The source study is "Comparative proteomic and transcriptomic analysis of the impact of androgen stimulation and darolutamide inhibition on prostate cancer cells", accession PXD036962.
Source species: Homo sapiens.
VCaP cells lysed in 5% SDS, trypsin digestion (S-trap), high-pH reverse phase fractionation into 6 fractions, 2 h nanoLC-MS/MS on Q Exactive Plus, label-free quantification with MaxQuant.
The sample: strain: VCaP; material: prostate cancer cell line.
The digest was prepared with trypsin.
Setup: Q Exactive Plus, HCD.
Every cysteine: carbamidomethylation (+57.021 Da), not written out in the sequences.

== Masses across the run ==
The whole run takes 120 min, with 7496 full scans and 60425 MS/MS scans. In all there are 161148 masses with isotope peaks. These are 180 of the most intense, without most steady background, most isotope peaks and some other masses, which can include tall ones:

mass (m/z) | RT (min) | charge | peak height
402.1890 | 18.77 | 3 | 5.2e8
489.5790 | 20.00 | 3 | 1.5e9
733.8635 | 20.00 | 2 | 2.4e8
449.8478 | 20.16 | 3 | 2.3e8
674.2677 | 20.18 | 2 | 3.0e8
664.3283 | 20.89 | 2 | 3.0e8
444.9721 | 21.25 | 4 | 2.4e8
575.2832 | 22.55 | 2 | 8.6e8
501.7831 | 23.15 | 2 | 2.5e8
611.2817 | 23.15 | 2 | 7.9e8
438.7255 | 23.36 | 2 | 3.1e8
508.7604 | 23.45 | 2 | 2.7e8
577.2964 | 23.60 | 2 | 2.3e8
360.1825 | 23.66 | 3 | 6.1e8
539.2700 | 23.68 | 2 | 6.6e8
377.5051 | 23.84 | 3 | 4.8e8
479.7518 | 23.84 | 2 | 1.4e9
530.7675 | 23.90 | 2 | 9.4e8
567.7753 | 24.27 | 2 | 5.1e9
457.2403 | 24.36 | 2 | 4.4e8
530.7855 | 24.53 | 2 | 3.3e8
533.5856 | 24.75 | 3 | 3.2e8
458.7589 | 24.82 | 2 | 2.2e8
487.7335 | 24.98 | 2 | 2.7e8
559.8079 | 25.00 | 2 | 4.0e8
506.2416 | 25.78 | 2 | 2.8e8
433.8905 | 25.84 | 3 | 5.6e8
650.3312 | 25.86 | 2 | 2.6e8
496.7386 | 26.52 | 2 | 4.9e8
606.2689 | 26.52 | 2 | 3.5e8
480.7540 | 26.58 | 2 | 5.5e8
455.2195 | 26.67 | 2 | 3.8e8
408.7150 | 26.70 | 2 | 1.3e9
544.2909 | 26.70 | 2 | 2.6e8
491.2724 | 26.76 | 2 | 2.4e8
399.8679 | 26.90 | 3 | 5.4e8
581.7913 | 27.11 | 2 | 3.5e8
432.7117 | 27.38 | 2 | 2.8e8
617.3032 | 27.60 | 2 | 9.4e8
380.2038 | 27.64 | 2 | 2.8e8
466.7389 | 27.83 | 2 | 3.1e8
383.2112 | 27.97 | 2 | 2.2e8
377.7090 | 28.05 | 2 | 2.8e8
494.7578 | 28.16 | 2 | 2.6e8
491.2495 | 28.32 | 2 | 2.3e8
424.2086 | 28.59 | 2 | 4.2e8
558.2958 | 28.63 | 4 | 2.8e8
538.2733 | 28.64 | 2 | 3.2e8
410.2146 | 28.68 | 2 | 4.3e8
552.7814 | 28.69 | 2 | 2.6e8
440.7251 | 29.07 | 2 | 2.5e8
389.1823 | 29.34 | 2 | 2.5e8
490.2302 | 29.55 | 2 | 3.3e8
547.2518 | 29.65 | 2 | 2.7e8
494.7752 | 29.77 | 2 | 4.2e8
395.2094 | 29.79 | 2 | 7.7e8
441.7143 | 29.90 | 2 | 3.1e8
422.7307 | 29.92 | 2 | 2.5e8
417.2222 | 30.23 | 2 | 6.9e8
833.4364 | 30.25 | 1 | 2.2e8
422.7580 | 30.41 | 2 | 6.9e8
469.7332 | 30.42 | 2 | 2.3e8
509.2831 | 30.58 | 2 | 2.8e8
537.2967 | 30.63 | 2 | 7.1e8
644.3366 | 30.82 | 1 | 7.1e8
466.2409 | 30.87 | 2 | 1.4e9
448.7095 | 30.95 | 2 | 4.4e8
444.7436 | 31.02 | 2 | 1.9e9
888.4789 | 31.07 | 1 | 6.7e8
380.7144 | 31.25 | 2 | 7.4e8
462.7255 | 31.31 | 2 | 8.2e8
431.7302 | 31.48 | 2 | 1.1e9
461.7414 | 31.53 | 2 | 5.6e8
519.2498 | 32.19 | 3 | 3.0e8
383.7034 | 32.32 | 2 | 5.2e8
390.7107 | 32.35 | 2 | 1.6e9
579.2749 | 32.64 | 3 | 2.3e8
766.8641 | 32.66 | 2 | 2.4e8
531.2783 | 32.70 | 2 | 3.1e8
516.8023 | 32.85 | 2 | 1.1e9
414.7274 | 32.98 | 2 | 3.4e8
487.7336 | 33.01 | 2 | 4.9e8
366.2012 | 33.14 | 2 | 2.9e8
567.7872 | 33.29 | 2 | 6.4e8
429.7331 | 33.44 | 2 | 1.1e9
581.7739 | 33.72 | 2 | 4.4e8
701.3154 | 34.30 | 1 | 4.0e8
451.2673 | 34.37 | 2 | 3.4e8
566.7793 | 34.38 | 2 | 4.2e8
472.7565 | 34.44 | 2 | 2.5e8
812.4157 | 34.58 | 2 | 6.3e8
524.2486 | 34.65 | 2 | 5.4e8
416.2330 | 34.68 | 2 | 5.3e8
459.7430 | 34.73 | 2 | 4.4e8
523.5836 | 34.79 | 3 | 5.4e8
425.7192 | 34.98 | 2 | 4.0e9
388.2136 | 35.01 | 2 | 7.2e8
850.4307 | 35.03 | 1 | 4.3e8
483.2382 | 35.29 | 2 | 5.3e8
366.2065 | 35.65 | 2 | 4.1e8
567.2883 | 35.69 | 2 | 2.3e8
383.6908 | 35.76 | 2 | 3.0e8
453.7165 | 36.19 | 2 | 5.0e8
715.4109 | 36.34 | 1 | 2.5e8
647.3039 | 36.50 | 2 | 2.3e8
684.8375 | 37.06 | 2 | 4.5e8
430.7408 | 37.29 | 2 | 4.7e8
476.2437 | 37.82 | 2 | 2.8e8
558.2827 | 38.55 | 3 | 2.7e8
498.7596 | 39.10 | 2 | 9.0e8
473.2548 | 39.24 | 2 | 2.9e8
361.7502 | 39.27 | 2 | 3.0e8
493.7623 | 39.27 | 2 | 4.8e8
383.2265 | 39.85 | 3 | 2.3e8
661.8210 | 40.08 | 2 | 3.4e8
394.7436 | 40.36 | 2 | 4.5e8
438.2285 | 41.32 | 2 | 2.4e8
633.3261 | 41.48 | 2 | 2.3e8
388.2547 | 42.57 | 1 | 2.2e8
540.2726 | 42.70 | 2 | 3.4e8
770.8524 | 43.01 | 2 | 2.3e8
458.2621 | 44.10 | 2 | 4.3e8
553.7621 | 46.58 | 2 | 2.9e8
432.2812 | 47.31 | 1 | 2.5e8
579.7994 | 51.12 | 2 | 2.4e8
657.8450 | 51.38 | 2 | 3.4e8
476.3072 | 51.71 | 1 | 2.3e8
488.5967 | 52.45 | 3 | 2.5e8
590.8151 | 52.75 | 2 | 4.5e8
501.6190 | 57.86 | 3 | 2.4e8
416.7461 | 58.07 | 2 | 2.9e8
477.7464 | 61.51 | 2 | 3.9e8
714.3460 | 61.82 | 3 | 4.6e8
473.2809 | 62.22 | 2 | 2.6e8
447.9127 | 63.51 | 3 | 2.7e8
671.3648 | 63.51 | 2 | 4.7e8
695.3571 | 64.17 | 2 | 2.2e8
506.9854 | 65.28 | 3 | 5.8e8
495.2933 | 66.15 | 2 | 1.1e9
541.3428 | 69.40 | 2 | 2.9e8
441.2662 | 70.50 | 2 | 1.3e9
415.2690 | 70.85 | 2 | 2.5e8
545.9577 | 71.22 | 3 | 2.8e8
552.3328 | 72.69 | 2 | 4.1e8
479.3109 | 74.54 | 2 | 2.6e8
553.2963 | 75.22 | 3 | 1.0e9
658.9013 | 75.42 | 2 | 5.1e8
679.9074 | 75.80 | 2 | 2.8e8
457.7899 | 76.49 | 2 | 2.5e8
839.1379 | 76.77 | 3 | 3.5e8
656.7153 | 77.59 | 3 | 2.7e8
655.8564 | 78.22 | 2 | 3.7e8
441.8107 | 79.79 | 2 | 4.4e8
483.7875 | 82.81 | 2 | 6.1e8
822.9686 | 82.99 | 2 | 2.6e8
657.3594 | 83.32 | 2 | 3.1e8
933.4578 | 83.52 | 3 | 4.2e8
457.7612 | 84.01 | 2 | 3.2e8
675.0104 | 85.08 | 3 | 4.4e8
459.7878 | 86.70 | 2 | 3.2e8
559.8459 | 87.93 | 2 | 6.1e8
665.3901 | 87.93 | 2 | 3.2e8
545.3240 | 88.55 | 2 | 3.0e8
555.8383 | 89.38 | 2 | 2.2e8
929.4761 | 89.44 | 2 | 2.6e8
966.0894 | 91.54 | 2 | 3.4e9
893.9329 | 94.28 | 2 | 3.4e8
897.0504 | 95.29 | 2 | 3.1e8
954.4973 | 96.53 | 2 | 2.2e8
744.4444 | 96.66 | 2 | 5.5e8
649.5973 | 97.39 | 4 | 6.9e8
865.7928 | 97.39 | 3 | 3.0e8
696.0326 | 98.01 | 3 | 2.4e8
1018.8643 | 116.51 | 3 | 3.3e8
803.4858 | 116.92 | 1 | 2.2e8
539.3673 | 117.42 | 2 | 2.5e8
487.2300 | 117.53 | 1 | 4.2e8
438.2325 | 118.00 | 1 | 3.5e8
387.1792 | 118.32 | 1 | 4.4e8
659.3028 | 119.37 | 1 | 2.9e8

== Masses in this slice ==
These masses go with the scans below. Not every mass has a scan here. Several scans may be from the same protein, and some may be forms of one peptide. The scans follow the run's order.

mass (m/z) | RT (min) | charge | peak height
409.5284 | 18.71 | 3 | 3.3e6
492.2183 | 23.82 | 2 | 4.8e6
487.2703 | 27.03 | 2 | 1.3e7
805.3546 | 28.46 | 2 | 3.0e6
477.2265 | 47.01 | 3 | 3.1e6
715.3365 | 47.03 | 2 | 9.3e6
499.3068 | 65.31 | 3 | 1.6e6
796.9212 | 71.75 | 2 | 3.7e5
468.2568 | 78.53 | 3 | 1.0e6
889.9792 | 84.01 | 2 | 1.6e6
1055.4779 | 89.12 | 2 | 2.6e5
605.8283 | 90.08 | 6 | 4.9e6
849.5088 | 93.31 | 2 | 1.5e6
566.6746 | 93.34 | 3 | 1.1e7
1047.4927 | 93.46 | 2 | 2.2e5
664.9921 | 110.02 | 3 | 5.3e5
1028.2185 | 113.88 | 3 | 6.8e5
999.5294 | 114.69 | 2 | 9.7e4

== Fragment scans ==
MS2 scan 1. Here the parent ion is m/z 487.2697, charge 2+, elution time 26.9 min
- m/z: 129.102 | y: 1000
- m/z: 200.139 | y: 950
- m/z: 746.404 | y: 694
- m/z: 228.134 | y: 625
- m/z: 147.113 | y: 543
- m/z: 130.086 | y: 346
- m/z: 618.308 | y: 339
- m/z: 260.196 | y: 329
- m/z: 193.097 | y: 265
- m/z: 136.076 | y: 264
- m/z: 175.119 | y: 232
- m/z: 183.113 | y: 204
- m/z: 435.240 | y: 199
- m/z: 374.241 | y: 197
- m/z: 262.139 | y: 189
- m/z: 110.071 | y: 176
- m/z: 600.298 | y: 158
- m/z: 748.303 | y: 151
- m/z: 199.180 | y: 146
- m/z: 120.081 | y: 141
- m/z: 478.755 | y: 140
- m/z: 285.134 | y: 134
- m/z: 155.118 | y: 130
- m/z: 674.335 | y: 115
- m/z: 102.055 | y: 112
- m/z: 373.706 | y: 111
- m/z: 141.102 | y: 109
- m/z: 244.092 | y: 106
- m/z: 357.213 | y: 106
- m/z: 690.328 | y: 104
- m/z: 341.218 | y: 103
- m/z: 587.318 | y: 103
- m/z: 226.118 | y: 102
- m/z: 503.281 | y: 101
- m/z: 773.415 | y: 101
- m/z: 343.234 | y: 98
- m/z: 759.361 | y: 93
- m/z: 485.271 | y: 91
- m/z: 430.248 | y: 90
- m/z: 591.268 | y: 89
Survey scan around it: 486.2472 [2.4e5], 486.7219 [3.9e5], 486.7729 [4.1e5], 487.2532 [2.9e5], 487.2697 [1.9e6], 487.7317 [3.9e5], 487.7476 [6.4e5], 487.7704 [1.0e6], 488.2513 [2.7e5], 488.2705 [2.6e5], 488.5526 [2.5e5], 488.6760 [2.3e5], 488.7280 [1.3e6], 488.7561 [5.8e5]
Peptide call: NIKDQLDK
Posterior probability: 99%
From: Utrophin (UTRN, P46939)
Ion assignments:
  147.113 y1
  262.139 y2
  503.281 y4
  618.308 y5
  746.404 y6
  373.706 y6 2+
  430.248 y7 2+
  228.134 b2
  129.102 y1-H2O
  130.086 y1-NH3
  357.213 y3-H2O
  485.271 y4-H2O
  600.298 y5-H2O
  200.139 a2
  478.755 prec-NH3 2+
  244.092 DQ internal

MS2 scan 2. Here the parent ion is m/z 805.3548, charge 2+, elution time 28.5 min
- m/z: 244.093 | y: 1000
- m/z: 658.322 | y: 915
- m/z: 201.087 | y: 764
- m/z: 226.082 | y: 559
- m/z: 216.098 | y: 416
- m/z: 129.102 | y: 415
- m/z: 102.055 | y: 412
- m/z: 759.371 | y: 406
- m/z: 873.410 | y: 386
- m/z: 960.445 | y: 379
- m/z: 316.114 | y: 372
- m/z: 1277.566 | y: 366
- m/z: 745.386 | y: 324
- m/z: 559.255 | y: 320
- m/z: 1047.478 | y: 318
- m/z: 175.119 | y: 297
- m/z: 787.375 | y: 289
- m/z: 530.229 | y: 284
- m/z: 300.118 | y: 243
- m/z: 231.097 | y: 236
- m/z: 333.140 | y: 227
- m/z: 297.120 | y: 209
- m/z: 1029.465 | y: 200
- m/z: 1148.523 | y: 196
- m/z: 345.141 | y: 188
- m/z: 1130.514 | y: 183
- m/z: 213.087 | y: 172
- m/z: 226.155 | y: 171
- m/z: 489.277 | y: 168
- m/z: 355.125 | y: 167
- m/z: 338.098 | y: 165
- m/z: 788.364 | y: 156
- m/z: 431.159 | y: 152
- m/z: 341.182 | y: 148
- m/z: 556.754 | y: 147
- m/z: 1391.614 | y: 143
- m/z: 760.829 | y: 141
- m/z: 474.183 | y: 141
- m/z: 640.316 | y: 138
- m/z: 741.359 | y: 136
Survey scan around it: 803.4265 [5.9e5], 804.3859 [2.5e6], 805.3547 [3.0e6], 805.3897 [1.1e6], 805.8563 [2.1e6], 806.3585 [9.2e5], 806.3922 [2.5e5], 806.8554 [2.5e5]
Peptide call: KPDSMVTNSSTENEA
Posterior probability: 99%
From: Cytoplasmic dynein 1 light intermediate chain 2 (DYNC1LI2, O43237)
Ion assignments:
  333.140 y3
  226.155 b2
  341.182 b3
  559.255 b5
  658.322 b6
  759.371 b7
  873.410 b8
  960.445 b9
  1047.478 b10
  1148.523 b11
  1277.566 b12
  1391.614 b13
  760.829 b14 2+
  201.087 y2-H2O
  316.114 y3-NH3
  640.316 b6-H2O
  741.359 b7-H2O
  1029.465 b10-H2O
  1130.514 b11-H2O
  213.087 PD internal
  216.098 TN internal
  226.082 EN-H2O internal
  231.097 TE internal
  244.093 EN internal
  300.118 PDS internal
  345.141 TEN internal
  431.159 PDSM internal
  474.183 TENE internal
  530.229 PDSMV internal
  102.055 imm. E

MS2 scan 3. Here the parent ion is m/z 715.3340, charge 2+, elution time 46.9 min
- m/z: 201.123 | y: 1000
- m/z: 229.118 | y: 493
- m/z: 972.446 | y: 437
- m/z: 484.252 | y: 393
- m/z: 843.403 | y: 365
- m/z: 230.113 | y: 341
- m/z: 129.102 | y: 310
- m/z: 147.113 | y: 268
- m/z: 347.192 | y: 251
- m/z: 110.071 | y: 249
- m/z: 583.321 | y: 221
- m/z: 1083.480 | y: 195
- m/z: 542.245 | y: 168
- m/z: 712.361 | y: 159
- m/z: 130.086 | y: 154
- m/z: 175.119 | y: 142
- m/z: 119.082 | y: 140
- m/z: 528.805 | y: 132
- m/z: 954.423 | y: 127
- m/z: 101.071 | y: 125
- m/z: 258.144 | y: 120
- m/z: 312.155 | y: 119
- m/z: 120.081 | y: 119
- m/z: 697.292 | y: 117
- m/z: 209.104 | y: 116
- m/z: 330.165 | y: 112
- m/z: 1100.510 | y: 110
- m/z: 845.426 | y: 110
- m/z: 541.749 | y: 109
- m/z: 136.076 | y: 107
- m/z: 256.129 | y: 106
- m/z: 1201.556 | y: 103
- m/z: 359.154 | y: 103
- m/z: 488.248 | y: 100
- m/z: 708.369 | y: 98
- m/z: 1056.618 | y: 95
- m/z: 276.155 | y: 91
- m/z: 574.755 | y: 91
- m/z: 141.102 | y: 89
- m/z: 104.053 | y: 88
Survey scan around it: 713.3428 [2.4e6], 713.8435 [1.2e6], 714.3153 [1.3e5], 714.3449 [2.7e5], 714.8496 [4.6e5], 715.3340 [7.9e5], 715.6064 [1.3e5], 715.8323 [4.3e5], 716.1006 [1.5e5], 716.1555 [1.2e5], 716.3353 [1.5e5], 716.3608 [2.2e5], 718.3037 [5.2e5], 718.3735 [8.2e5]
Peptide call: DLTQEMEVHAEK
Posterior probability: 99%
From: Utrophin (UTRN, P46939)
Ion assignments:
  147.113 y1
  276.155 y2
  347.192 y3
  484.252 y4
  583.321 y5
  712.361 y6
  843.403 y7
  972.446 y8
  1100.510 y9
  1201.556 y10
  229.118 b2
  330.165 b3
  1083.480 b9
  542.245 b9 2+
  129.102 y1-H2O
  130.086 y1-NH3
  258.144 y2-H2O
  541.749 y9-H2O 2+
  312.155 b3-H2O
  201.123 a2
  209.104 HA internal
  230.113 TQ internal
  359.154 TQE internal
  101.071 imm. Q
  104.053 imm. M
  110.071 imm. H

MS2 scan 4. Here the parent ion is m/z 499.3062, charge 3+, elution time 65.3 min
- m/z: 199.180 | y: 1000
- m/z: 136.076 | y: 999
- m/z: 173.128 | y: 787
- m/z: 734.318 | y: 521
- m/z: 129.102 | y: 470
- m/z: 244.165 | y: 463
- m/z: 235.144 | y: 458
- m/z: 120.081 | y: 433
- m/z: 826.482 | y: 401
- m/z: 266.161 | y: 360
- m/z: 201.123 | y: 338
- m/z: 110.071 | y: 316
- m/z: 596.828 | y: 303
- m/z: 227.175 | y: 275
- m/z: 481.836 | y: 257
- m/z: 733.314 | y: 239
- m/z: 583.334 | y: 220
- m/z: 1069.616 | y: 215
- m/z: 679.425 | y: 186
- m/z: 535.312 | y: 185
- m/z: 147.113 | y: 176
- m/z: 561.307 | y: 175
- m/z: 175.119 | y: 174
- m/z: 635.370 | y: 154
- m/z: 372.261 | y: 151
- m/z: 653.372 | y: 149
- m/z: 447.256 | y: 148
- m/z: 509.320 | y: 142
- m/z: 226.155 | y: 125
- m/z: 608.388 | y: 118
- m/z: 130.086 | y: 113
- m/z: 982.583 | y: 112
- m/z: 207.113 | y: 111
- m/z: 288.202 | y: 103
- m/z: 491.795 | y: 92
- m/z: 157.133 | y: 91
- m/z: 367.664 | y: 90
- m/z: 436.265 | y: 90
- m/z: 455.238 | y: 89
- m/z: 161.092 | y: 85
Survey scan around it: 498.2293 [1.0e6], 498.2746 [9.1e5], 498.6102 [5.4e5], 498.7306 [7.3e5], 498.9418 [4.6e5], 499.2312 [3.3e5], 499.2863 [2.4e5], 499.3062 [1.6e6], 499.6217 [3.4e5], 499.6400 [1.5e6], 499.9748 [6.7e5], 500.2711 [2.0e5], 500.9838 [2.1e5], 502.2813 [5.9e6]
Peptide call: LLSLSGVFAVHKPK
Posterior probability: 99%
From: Pseudouridylate synthase TRUB1 (TRUB1, Q8WWH5)
Ion assignments:
  147.113 y1
  244.165 y2
  372.261 y3
  509.320 y4
  608.388 y5
  679.425 y6
  982.583 y9
  491.795 y9 2+
  1069.616 y10
  535.312 y10 2+
  635.370 y12 2+
  227.175 b2
  129.102 y1-H2O
  130.086 y1-NH3
  226.155 y2-H2O
  583.334 y11-NH3 2+
  199.180 a2
  173.128 LS-CO internal
  201.123 LS internal
  266.161 HK internal
  436.265 AVHK internal
  455.238 FAVH internal
  110.071 imm. H
  120.081 imm. F

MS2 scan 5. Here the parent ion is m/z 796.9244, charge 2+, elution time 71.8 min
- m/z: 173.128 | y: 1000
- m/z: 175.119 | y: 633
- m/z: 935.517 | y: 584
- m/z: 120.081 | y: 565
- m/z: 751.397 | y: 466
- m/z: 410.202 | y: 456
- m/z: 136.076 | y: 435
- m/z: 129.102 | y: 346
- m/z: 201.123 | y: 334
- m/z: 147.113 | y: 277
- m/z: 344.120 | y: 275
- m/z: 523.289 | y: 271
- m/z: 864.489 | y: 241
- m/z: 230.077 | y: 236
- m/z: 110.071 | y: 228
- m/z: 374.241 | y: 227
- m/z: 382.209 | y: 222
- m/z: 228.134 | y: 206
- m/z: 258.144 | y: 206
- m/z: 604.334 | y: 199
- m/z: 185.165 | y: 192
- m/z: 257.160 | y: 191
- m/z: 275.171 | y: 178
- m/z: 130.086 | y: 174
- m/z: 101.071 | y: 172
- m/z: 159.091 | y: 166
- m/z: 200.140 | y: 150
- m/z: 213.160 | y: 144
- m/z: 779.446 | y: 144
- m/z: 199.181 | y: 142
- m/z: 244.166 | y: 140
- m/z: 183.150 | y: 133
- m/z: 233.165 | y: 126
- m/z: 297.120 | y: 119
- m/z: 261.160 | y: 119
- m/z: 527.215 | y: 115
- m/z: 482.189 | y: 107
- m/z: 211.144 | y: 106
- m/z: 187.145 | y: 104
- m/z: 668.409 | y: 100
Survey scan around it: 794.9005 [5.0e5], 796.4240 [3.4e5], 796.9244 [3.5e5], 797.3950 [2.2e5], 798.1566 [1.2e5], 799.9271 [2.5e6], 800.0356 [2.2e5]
Peptide call: none found

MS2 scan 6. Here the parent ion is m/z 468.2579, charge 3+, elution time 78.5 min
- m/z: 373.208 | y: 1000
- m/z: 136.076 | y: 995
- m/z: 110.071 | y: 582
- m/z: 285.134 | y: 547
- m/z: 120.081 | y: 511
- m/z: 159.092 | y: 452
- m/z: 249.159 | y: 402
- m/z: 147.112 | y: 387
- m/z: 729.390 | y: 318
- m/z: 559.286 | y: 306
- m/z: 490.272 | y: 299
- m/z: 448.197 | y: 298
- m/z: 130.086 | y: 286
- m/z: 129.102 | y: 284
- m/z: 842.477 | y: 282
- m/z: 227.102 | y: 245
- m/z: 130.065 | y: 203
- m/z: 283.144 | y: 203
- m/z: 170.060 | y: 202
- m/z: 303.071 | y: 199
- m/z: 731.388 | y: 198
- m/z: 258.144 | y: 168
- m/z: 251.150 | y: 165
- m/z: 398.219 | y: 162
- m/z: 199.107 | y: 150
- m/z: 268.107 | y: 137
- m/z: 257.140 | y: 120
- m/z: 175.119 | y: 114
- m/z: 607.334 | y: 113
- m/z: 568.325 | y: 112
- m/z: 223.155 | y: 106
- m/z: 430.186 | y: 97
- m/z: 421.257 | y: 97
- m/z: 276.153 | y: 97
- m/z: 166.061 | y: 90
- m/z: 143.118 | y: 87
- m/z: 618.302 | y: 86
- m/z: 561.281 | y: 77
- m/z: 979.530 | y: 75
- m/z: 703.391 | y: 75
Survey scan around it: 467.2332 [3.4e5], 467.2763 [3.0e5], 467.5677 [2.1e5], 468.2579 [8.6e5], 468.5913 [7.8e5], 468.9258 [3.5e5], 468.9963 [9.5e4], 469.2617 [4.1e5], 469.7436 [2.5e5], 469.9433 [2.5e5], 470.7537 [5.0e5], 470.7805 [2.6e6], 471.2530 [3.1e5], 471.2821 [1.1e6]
Peptide call: LYFHLGIWPEK
Posterior probability: 99%
From: F-box only protein 21 (FBXO21, O94952)
Ion assignments:
  147.112 y1
  276.153 y2
  373.208 y3
  559.286 y4
  729.390 y6
  842.477 y7
  979.530 y8
  490.272 y8 2+
  561.281 b4
  731.388 b6
  129.102 y1-H2O
  130.086 y1-NH3
  258.144 y2-H2O
  249.159 a2
  703.391 a6
  199.107 PE-CO internal
  223.155 HL-CO internal
  227.102 PE internal
  251.150 HL internal
  257.140 FH-CO internal
  285.134 FH internal
  398.219 FHL internal
  421.257 HLGI internal
  448.197 YFH internal
  110.071 imm. H
  120.081 imm. F
  136.076 imm. Y
  159.092 imm. W

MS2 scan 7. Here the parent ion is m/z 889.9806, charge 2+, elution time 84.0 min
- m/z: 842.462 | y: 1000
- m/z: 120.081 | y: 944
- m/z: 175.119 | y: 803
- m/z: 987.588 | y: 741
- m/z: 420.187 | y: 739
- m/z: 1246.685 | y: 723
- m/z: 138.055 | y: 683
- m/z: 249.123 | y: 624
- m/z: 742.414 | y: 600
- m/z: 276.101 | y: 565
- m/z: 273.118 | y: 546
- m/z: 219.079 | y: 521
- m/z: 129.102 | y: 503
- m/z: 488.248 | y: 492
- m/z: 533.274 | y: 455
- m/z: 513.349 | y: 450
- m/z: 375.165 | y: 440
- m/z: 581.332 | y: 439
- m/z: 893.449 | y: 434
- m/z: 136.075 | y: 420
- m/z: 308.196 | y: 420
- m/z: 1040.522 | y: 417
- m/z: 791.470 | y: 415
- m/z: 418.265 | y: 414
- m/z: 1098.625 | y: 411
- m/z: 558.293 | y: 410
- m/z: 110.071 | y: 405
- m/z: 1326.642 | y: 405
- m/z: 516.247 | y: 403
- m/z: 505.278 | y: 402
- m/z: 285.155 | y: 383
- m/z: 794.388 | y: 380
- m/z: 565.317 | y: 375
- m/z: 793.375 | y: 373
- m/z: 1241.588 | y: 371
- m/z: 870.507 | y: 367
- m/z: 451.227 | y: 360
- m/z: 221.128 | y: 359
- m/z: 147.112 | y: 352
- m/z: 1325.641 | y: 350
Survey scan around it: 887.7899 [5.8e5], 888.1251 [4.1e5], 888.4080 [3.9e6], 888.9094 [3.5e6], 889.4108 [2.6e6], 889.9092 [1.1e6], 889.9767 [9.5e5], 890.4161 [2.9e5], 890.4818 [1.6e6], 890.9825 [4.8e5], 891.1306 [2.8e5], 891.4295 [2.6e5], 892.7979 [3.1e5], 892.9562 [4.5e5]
Peptide call: FTGNIMQVPPLYSALK
Posterior probability: 98%
From: Pseudouridylate synthase TRUB1 (TRUB1, Q8WWH5)
Ion assignments:
  147.112 y1
  418.265 y4
  581.332 y5
  791.470 y7
  987.588 y9
  1246.685 y11
  249.123 b2
  420.187 b4
  533.274 b5
  129.102 y1-H2O
  870.507 y8-H2O
  1098.625 y10-NH3
  516.247 b5-NH3
  221.128 a2
  505.278 a5
  273.118 TGN internal
  285.155 GNI internal
  308.196 PPL internal
  558.293 PPLYS internal
  120.081 imm. F
  136.075 imm. Y

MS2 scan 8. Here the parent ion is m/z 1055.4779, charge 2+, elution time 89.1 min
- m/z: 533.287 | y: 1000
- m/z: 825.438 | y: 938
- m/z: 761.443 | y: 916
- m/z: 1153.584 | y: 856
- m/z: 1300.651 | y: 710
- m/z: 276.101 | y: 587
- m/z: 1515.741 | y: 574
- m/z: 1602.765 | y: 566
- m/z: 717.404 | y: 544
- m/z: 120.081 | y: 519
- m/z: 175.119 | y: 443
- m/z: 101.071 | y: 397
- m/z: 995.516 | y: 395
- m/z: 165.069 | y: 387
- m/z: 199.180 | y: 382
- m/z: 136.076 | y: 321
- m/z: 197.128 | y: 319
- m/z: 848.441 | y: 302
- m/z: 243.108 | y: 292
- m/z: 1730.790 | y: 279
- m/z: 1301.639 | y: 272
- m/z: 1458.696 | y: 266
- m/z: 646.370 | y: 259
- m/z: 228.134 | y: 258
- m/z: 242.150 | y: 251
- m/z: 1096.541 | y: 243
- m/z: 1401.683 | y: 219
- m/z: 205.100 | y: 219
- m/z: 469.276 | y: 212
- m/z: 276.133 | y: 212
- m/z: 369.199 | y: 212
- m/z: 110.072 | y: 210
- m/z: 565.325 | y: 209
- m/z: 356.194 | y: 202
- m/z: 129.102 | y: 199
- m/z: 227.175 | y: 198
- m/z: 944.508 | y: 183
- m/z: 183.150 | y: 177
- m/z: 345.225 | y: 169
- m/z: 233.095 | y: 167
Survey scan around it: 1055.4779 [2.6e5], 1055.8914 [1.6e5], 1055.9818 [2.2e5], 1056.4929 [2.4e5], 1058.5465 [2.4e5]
Peptide call: TMM[+15.9949]QSGGTFGTFMAIGMGIR
Posterior probability: 85%
Could also be: TM[+15.9949]MQSGGTFGTFMAIGMGIR (5%)
Too few site-determining ions to place the modification firmly.
From: Reactive oxygen species modulator 1 (ROMO1, P60602)
Ion assignments, assuming the first:
  175.119 y1
  345.225 y3
  533.287 y5
  646.370 y6
  717.404 y7
  848.441 y8
  995.516 y9
  1153.584 y11
  1300.651 y12
  1401.683 y13
  1515.741 y15
  1602.765 y16
  233.095 b2
  205.100 a2
  242.150 AIG internal
  276.101 M[+15.9949]Q internal
  101.071 imm. Q
  120.081 imm. F

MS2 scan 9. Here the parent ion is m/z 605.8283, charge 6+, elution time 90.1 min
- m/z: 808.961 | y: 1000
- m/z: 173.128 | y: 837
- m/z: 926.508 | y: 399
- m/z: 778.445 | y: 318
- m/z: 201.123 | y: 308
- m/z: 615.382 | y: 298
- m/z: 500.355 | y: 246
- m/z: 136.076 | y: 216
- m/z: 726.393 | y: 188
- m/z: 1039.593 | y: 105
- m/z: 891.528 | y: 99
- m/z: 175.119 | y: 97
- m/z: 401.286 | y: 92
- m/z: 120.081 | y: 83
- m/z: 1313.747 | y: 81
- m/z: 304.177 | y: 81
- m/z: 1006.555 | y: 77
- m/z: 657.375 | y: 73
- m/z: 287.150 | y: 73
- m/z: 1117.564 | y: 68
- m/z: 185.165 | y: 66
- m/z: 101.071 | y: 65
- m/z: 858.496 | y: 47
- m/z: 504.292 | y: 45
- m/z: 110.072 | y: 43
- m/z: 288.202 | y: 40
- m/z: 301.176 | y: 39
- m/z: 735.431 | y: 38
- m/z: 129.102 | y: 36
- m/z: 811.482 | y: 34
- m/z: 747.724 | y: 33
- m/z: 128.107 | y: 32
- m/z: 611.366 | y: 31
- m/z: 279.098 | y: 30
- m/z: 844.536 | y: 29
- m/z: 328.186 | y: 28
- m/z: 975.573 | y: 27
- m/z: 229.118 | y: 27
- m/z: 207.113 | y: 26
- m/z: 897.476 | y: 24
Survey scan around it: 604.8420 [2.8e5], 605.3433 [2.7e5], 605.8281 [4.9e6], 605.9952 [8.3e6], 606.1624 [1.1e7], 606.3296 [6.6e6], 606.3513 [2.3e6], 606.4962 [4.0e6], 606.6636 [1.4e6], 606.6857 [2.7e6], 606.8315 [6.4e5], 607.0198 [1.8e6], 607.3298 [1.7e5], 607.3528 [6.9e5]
Peptide call: VLDILQHIQTLDPGQHGAVGYLVQHTLEHIER
Posterior probability: 60%
From: F-box only protein 21 (FBXO21, O94952), if the peptide is right
Ion assignments:
  175.119 y1
  897.476 y7
  747.724 y20 3+
  328.186 b3
  185.165 a2
  101.071 imm. Q
  110.072 imm. H
  136.076 imm. Y
Probable second peptide in the scan: TVFRPPLDIYDVLIR [z=3] - b2 201.123, y2 288.202, y3 401.286, y4 500.355, b4 504.292, y5 615.382, y6 778.445, b7 811.482, y7 891.528, b8 926.508, y8 1006.555, b9 1039.593, y11 1313.747

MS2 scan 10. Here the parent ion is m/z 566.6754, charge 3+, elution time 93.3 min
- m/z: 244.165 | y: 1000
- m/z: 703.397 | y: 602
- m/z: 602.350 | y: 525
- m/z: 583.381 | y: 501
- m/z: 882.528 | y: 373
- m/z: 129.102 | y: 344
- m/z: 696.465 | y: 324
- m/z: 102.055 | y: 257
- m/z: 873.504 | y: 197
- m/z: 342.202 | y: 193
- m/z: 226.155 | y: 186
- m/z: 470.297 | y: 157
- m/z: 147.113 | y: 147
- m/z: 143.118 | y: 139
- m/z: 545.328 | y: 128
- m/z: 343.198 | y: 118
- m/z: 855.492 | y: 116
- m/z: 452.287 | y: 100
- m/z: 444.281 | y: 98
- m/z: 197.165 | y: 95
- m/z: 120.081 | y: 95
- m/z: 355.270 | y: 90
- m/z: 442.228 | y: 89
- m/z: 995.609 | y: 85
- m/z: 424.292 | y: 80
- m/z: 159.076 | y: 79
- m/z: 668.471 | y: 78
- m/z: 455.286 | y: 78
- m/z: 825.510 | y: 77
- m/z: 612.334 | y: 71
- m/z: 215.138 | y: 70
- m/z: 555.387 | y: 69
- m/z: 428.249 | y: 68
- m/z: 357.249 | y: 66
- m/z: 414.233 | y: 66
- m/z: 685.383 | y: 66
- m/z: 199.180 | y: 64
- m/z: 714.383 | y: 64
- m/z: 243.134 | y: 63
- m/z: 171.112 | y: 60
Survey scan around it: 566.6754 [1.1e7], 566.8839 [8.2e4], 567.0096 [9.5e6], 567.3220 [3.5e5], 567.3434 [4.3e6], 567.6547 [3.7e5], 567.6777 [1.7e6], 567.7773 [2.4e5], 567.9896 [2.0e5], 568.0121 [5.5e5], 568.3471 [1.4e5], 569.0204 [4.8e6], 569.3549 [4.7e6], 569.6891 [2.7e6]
Peptide call: KLLDLLEGLTGTSLPK
Posterior probability: 99%
From: Utrophin (UTRN, P46939)
Ion assignments:
  147.113 y1
  244.165 y2
  357.249 y3
  444.281 y4
  545.328 y5
  602.350 y6
  703.397 y7
  873.504 y9
  355.270 b3
  470.297 b4
  583.381 b5
  696.465 b6
  825.510 b7
  882.528 b8
  995.609 b9
  129.102 y1-H2O
  226.155 y2-H2O
  685.383 y7-H2O
  343.198 y7-H2O 2+
  855.492 y9-H2O
  428.249 y9-H2O 2+
  452.287 b4-H2O
  555.387 a5
  668.471 a6
  143.118 GL-CO internal
  159.076 TG internal
  171.112 GL internal
  215.138 LT internal
  243.134 LE internal
  342.202 LLD internal
  455.286 LLDL internal
  102.055 imm. E

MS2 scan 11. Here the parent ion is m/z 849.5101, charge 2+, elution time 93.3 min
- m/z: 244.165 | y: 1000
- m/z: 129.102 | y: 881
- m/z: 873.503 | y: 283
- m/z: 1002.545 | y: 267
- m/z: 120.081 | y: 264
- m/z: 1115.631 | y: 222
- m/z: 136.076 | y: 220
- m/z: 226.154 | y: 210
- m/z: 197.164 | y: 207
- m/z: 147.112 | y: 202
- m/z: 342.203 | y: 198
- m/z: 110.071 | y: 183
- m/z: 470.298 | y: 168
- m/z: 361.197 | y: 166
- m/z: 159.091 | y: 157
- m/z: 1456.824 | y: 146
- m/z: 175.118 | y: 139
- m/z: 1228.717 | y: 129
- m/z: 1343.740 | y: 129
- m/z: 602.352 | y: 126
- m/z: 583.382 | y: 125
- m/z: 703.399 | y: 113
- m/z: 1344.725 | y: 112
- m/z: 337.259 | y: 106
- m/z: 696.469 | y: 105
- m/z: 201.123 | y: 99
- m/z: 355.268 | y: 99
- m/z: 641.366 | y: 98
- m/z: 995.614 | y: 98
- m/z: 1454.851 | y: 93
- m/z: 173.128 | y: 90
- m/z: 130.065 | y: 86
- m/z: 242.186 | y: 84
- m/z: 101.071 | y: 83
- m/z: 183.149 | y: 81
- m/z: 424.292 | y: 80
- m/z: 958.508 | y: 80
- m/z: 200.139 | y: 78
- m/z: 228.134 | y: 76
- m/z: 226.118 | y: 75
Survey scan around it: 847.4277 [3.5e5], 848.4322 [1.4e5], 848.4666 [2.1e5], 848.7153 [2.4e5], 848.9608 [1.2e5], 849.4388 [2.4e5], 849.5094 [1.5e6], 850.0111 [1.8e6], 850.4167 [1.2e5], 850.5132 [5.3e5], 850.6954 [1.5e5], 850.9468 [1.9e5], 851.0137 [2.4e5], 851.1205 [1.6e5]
Same neutral mass as scan 10, at another charge and at about the same time. The peaks in common include scan 10's b5, b6, b9, y1, y2, y6, y7 and y9.
Peptide call: KLLDLLEGLTGTSLPK
Posterior probability: 99%
From: Utrophin (UTRN, P46939)
Ion assignments:
  147.112 y1
  244.165 y2
  602.352 y6
  703.399 y7
  873.503 y9
  1002.545 y10
  1115.631 y11
  1228.717 y12
  1343.740 y13
  1456.824 y14
  242.186 b2
  355.268 b3
  470.298 b4
  583.382 b5
  696.469 b6
  995.614 b9
  1454.851 b14
  129.102 y1-H2O
  226.154 y2-H2O
  337.259 b3-H2O
  173.128 SL-CO internal
  201.123 SL internal
  342.203 LLD internal

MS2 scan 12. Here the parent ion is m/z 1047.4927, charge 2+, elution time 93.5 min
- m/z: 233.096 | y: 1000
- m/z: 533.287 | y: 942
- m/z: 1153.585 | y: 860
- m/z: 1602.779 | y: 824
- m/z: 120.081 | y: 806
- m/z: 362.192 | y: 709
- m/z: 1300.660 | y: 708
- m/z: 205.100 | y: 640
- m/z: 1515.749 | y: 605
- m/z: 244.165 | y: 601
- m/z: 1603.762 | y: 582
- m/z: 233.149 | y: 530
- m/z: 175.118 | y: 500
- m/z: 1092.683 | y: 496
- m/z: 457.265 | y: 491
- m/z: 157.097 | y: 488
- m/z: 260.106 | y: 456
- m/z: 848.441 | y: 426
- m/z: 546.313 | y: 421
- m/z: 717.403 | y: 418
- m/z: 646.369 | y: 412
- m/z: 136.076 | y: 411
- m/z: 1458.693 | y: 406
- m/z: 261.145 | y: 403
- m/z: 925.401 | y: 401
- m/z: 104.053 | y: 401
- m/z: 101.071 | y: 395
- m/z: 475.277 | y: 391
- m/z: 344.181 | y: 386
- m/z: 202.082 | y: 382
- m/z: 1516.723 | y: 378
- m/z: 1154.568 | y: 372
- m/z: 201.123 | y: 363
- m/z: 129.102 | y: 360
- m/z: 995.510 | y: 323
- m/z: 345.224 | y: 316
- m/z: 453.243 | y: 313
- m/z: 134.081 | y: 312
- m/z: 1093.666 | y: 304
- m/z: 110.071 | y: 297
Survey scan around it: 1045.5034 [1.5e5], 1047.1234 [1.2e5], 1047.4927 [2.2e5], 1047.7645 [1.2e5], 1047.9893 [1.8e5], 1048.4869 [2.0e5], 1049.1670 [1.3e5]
Against scan 8, the neutral mass is about 15.97 Da lighter. Shared peaks include scan 8's y6, y7, y8, y9, y11, y12, y15 and y16.
Peptide call: TMMQSGGTFGTFMAIGMGIR
Posterior probability: 99%
From: Reactive oxygen species modulator 1 (ROMO1, P60602)
Ion assignments:
  175.118 y1
  345.224 y3
  533.287 y5
  646.369 y6
  717.403 y7
  848.441 y8
  995.510 y9
  1153.585 y11
  1300.660 y12
  1515.749 y15
  1602.779 y16
  233.096 b2
  205.100 a2
  202.082 SGG internal
  260.106 MQ internal
  101.071 imm. Q
  104.053 imm. M
  120.081 imm. F

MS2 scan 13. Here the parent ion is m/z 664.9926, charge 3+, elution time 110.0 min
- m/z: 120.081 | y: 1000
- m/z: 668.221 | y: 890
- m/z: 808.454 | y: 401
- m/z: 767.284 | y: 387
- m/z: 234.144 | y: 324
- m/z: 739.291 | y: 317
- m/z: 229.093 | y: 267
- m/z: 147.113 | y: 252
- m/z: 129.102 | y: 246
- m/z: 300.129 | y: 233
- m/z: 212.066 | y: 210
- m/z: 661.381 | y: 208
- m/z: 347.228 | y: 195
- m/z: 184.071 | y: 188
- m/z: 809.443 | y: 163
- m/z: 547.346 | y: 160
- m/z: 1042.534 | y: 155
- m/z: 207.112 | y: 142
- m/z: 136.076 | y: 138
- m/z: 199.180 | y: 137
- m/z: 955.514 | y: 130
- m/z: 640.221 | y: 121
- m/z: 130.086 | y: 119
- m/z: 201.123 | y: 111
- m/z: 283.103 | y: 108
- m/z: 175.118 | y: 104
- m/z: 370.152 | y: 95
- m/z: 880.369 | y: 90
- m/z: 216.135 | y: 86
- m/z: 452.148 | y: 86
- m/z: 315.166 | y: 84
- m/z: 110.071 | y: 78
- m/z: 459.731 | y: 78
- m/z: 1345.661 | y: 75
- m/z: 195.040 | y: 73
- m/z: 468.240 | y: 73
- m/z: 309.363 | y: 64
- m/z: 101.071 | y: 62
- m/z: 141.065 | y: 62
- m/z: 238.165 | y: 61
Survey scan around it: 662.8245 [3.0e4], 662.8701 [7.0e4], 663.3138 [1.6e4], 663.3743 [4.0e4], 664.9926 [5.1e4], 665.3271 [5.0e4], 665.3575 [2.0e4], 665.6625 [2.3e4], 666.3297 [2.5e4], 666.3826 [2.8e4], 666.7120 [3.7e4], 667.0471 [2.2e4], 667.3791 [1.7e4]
Peptide call: NNAASEGVLASFFNSLLSK plus an aluminium ion in place of three protons (+23.958 Da), site not determined
Posterior probability: 90%
From: Cytoplasmic dynein 1 light intermediate chain 2 (DYNC1LI2, O43237)
Ion assignments:
  147.113 y1
  234.144 y2
  347.228 y3
  547.346 y5
  661.381 y6
  808.454 y7
  955.514 y8
  229.093 b2
  300.129 b3
  668.221 b7
  767.284 b8
  880.369 b9
  129.102 y1-H2O
  130.086 y1-NH3
  216.135 y2-H2O
  212.066 b2-NH3
  283.103 b3-NH3
  640.221 a7
  739.291 a8
  201.123 SL internal
  315.166 NSL internal
  120.081 imm. F

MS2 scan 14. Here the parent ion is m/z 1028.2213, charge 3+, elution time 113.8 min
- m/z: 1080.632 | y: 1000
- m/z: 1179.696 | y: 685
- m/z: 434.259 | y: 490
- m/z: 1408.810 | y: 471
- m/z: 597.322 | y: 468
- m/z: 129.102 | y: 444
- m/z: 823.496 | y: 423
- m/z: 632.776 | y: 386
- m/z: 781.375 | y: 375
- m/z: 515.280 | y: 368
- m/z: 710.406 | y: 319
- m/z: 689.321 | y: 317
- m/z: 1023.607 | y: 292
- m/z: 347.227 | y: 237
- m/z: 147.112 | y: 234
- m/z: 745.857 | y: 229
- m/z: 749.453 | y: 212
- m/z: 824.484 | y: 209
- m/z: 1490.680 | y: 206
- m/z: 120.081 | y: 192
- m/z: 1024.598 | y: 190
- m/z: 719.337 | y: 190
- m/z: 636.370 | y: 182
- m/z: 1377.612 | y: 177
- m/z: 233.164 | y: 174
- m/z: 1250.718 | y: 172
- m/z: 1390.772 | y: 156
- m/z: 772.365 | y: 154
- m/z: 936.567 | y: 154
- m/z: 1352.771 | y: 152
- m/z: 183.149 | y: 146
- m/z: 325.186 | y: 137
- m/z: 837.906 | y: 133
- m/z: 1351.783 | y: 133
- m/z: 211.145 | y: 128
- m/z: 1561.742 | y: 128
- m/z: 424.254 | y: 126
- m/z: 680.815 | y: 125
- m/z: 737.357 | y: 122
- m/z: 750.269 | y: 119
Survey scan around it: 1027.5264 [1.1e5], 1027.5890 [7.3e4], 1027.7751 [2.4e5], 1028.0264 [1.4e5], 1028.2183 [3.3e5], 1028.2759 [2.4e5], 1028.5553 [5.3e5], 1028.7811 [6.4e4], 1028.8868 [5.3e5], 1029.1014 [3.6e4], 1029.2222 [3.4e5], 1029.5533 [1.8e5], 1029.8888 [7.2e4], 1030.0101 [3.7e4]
Peptide call: KSEAVGM[+15.9949]SNQTDLLALGTAVGSILLYSTVK
Posterior probability: 99%
From: WD repeat-containing protein 43 (WDR43, Q15061)
Ion assignments:
  147.112 y1
  347.227 y3
  434.259 y4
  597.322 y5
  710.406 y6
  823.496 y7
  936.567 y8
  1023.607 y9
  1080.632 y10
  1179.696 y11
  1250.718 y12
  1351.783 y13
  1408.810 y14
  515.280 b5
  719.337 b7
  632.776 b12 2+
  1377.612 b13
  689.321 b13 2+
  745.857 b14 2+
  1561.742 b15
  781.375 b15 2+
  837.906 b16 2+
  129.102 y1-H2O
  1390.772 y14-H2O
  680.815 b13-NH3 2+
  737.357 b14-NH3 2+
  772.365 b15-H2O 2+

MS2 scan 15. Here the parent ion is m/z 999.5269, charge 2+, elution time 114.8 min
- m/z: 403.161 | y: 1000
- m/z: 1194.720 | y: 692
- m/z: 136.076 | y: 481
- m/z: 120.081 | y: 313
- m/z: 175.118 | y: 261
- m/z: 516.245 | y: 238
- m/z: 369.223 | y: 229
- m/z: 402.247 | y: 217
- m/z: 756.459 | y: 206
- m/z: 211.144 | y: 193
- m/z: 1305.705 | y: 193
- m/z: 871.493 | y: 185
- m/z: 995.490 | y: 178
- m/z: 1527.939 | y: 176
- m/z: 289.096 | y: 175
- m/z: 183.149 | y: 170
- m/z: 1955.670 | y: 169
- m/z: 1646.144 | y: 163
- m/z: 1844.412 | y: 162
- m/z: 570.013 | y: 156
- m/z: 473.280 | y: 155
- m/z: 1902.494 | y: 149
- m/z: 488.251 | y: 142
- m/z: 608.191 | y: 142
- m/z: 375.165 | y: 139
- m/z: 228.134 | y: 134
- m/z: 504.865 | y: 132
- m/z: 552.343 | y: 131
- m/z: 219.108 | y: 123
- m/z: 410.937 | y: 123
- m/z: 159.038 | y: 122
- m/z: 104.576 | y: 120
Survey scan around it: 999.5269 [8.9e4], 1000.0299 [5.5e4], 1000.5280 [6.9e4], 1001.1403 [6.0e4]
Peptide call: [-17.0265]-QQYLCQPLLDAVLANIR
Posterior probability: 99%
From: Mediator of RNA polymerase II transcription subunit 15 (MED15, Q96RN5)
Ion assignments:
  175.118 y1
  402.247 y3
  473.280 y4
  756.459 y7
  871.493 y8
  1194.720 y11
  403.161 b3
  516.245 b4
  375.165 a3
  488.251 a4
  183.149 PL-CO internal
  211.144 PL internal
  228.134 NI internal
  289.096 CQ internal
  136.076 imm. Y

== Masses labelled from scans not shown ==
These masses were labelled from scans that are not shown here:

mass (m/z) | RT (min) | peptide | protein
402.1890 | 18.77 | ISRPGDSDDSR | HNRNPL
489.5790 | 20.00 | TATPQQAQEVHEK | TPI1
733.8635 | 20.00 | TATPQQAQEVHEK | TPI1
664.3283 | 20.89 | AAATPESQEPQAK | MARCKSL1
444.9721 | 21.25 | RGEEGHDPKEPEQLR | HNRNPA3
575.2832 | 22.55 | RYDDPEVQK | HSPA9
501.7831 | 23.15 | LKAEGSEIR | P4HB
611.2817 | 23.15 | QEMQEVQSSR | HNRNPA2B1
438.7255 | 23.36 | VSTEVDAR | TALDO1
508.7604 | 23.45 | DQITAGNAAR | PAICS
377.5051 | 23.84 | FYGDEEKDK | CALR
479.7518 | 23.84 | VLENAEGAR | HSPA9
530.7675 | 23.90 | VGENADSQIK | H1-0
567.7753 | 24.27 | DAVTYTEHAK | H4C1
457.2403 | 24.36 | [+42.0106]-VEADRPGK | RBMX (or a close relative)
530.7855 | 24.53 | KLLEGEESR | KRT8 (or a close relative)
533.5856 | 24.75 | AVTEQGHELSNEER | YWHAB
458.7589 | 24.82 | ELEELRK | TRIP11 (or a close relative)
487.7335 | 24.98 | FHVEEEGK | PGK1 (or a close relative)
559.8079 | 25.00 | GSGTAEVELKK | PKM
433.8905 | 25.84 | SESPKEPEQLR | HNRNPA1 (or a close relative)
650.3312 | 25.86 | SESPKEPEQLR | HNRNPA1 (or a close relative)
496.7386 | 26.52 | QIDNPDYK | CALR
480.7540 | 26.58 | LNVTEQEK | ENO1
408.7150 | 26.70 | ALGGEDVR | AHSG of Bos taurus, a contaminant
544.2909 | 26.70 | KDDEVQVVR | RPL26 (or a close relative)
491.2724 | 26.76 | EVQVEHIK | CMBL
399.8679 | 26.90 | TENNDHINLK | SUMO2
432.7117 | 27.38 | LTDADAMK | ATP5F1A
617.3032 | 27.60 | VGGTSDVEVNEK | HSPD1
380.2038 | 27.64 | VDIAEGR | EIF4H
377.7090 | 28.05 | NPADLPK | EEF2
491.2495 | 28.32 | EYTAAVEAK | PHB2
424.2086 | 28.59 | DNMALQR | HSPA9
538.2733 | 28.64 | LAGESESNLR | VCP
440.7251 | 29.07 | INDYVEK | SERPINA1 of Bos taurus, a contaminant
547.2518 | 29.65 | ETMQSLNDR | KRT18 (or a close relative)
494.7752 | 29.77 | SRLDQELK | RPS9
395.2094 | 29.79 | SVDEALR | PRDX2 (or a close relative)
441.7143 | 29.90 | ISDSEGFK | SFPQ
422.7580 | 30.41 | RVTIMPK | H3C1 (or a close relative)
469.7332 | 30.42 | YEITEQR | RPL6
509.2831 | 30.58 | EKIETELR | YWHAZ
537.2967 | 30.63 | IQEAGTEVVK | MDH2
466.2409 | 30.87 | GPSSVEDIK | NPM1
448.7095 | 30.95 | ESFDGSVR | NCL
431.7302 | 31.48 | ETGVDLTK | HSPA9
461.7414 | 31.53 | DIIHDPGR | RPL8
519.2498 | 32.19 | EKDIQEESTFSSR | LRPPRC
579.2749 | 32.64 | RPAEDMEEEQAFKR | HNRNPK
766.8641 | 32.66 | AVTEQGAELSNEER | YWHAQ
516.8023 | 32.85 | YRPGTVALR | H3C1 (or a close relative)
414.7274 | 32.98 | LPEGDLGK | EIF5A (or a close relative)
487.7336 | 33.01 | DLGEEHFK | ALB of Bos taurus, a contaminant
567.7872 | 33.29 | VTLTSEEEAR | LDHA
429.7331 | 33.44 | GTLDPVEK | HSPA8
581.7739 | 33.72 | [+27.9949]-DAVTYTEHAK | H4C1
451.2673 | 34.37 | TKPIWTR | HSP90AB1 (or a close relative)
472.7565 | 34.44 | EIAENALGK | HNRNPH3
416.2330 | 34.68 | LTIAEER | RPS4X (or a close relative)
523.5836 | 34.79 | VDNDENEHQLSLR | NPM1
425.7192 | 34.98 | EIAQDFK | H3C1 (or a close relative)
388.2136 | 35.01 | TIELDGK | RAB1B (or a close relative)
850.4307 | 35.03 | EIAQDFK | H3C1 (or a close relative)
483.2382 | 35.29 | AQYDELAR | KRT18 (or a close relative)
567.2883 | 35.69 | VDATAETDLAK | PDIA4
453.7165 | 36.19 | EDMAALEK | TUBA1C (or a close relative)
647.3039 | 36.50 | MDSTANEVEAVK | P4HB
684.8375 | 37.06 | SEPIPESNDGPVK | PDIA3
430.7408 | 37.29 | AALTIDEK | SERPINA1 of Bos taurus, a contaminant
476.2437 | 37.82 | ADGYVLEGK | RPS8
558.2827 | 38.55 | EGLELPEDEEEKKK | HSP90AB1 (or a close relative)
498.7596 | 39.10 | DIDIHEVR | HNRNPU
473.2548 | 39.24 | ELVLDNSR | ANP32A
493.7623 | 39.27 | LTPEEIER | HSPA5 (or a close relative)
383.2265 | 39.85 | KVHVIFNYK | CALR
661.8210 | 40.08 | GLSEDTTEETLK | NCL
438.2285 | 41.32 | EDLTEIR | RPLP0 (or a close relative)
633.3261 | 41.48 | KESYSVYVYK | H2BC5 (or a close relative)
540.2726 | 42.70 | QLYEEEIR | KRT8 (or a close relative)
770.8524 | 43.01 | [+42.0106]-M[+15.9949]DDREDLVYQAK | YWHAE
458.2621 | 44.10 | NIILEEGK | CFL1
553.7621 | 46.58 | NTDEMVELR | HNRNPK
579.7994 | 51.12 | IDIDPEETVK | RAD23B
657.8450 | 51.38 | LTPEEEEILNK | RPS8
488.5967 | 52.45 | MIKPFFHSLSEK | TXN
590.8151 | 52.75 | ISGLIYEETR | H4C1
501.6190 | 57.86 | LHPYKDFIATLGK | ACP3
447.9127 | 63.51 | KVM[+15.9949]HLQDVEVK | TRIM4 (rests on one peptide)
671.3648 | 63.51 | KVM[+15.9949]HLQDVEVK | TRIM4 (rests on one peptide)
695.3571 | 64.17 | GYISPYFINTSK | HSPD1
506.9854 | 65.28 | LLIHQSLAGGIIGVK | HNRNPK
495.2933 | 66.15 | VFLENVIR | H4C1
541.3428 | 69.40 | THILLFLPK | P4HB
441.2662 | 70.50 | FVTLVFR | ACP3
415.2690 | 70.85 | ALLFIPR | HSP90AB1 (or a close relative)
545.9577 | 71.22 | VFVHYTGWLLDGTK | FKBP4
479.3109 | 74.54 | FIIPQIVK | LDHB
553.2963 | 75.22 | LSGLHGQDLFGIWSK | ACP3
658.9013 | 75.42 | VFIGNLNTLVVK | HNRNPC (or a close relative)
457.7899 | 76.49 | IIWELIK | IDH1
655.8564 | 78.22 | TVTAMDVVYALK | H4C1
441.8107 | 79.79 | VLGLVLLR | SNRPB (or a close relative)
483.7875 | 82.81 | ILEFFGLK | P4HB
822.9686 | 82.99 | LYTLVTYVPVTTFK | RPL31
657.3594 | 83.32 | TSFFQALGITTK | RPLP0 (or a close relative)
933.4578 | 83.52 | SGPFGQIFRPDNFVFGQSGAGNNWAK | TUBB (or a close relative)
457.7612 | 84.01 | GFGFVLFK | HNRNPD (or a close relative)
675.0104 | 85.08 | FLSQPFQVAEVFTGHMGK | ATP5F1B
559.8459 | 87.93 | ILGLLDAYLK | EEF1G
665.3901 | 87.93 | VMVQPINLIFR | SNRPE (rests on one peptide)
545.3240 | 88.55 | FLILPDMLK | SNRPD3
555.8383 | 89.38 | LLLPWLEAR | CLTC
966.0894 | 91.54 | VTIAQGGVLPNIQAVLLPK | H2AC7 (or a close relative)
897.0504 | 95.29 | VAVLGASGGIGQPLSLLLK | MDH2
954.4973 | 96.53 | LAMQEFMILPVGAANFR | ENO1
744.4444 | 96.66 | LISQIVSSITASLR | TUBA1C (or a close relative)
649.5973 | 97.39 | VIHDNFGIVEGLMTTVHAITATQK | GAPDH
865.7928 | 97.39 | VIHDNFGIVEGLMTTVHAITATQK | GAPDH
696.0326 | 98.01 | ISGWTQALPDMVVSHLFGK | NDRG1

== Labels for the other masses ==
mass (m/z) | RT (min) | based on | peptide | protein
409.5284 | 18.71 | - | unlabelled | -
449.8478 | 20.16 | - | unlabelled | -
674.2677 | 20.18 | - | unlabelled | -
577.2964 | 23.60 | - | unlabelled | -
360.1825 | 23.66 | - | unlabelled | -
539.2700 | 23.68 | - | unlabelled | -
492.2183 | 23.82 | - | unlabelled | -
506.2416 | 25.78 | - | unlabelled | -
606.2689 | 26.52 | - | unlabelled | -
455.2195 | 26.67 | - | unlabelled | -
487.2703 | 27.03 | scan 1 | NIKDQLDK | UTRN
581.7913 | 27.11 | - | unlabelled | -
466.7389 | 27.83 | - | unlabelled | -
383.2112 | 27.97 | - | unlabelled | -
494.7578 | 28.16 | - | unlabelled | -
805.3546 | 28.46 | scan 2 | KPDSMVTNSSTENEA | DYNC1LI2
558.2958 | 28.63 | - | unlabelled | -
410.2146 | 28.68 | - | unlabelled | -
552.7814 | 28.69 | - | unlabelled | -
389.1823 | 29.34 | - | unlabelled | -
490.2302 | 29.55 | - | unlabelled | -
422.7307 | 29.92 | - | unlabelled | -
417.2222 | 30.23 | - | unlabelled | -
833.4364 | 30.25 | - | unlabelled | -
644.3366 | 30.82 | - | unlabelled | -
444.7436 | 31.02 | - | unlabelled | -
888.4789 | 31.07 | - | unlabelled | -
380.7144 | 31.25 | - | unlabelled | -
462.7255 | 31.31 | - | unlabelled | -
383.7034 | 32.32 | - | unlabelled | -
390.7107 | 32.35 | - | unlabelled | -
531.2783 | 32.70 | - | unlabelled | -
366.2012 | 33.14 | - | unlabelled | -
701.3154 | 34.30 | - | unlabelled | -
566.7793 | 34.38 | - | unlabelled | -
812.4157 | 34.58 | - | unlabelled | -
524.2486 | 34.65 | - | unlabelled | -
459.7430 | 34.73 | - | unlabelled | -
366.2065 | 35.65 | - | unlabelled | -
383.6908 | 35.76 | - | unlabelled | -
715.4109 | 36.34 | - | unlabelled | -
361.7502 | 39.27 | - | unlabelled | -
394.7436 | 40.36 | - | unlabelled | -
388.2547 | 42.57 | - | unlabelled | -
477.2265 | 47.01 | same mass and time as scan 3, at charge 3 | DLTQEMEVHAEK | UTRN
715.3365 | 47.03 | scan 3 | DLTQEMEVHAEK | UTRN
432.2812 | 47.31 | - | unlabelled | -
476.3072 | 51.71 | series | probably an ethoxylated polymer, one of a series 44.026 Da apart in neutral mass | -
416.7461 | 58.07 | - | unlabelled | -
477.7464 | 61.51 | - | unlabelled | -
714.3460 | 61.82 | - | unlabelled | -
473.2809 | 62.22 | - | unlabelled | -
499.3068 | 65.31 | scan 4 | LLSLSGVFAVHKPK | TRUB1
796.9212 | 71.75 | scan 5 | unlabelled | -
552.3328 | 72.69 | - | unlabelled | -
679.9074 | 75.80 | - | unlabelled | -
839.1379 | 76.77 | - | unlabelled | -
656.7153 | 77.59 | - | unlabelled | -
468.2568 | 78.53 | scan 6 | LYFHLGIWPEK | FBXO21
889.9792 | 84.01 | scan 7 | FTGNIMQVPPLYSALK | TRUB1
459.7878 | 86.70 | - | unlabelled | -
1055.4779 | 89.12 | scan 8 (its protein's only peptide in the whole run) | TMM[+15.9949]QSGGTFGTFMAIGMGIR (site uncertain) | ROMO1 (rests on one peptide)
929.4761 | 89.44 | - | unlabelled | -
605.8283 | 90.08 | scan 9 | VLDILQHIQTLDPGQHGAVGYLVQHTLEHIER (uncertain) | FBXO21, if the peptide is right
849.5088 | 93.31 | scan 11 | KLLDLLEGLTGTSLPK | UTRN
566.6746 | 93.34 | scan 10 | KLLDLLEGLTGTSLPK | UTRN
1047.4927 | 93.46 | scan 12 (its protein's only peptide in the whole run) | TMMQSGGTFGTFMAIGMGIR | ROMO1 (rests on one peptide)
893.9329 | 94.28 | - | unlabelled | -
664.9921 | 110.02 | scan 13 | NNAASEGVLASFFNSLLSK with an aluminium ion in place of three protons (+23.958 Da) (unlocalised) | DYNC1LI2
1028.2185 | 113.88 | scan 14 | KSEAVGM[+15.9949]SNQTDLLALGTAVGSILLYSTVK | WDR43
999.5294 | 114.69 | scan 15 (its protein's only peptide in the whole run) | [-17.0265]-QQYLCQPLLDAVLANIR | MED15 (rests on one peptide)
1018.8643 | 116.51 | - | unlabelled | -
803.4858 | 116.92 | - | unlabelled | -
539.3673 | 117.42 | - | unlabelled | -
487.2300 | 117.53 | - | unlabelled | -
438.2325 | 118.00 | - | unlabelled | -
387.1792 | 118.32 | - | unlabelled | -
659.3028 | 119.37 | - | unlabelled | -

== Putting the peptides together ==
- Scans 1, 3, 10 and 11: 3 peptides of Utrophin (UTRN, P46939). These scans cover residues 65-80, 1912-1919 and 2124-2135 of its 3433 residues.
- Scans 2 and 13: 2 peptides of Cytoplasmic dynein 1 light intermediate chain 2 (DYNC1LI2, O43237). These scans cover residues 421-439 and 478-492 of its 492 residues.
- Scans 4 and 7: 2 peptides of Pseudouridylate synthase TRUB1 (TRUB1, Q8WWH5). These scans cover residues 65-78 and 189-204 of its 349 residues.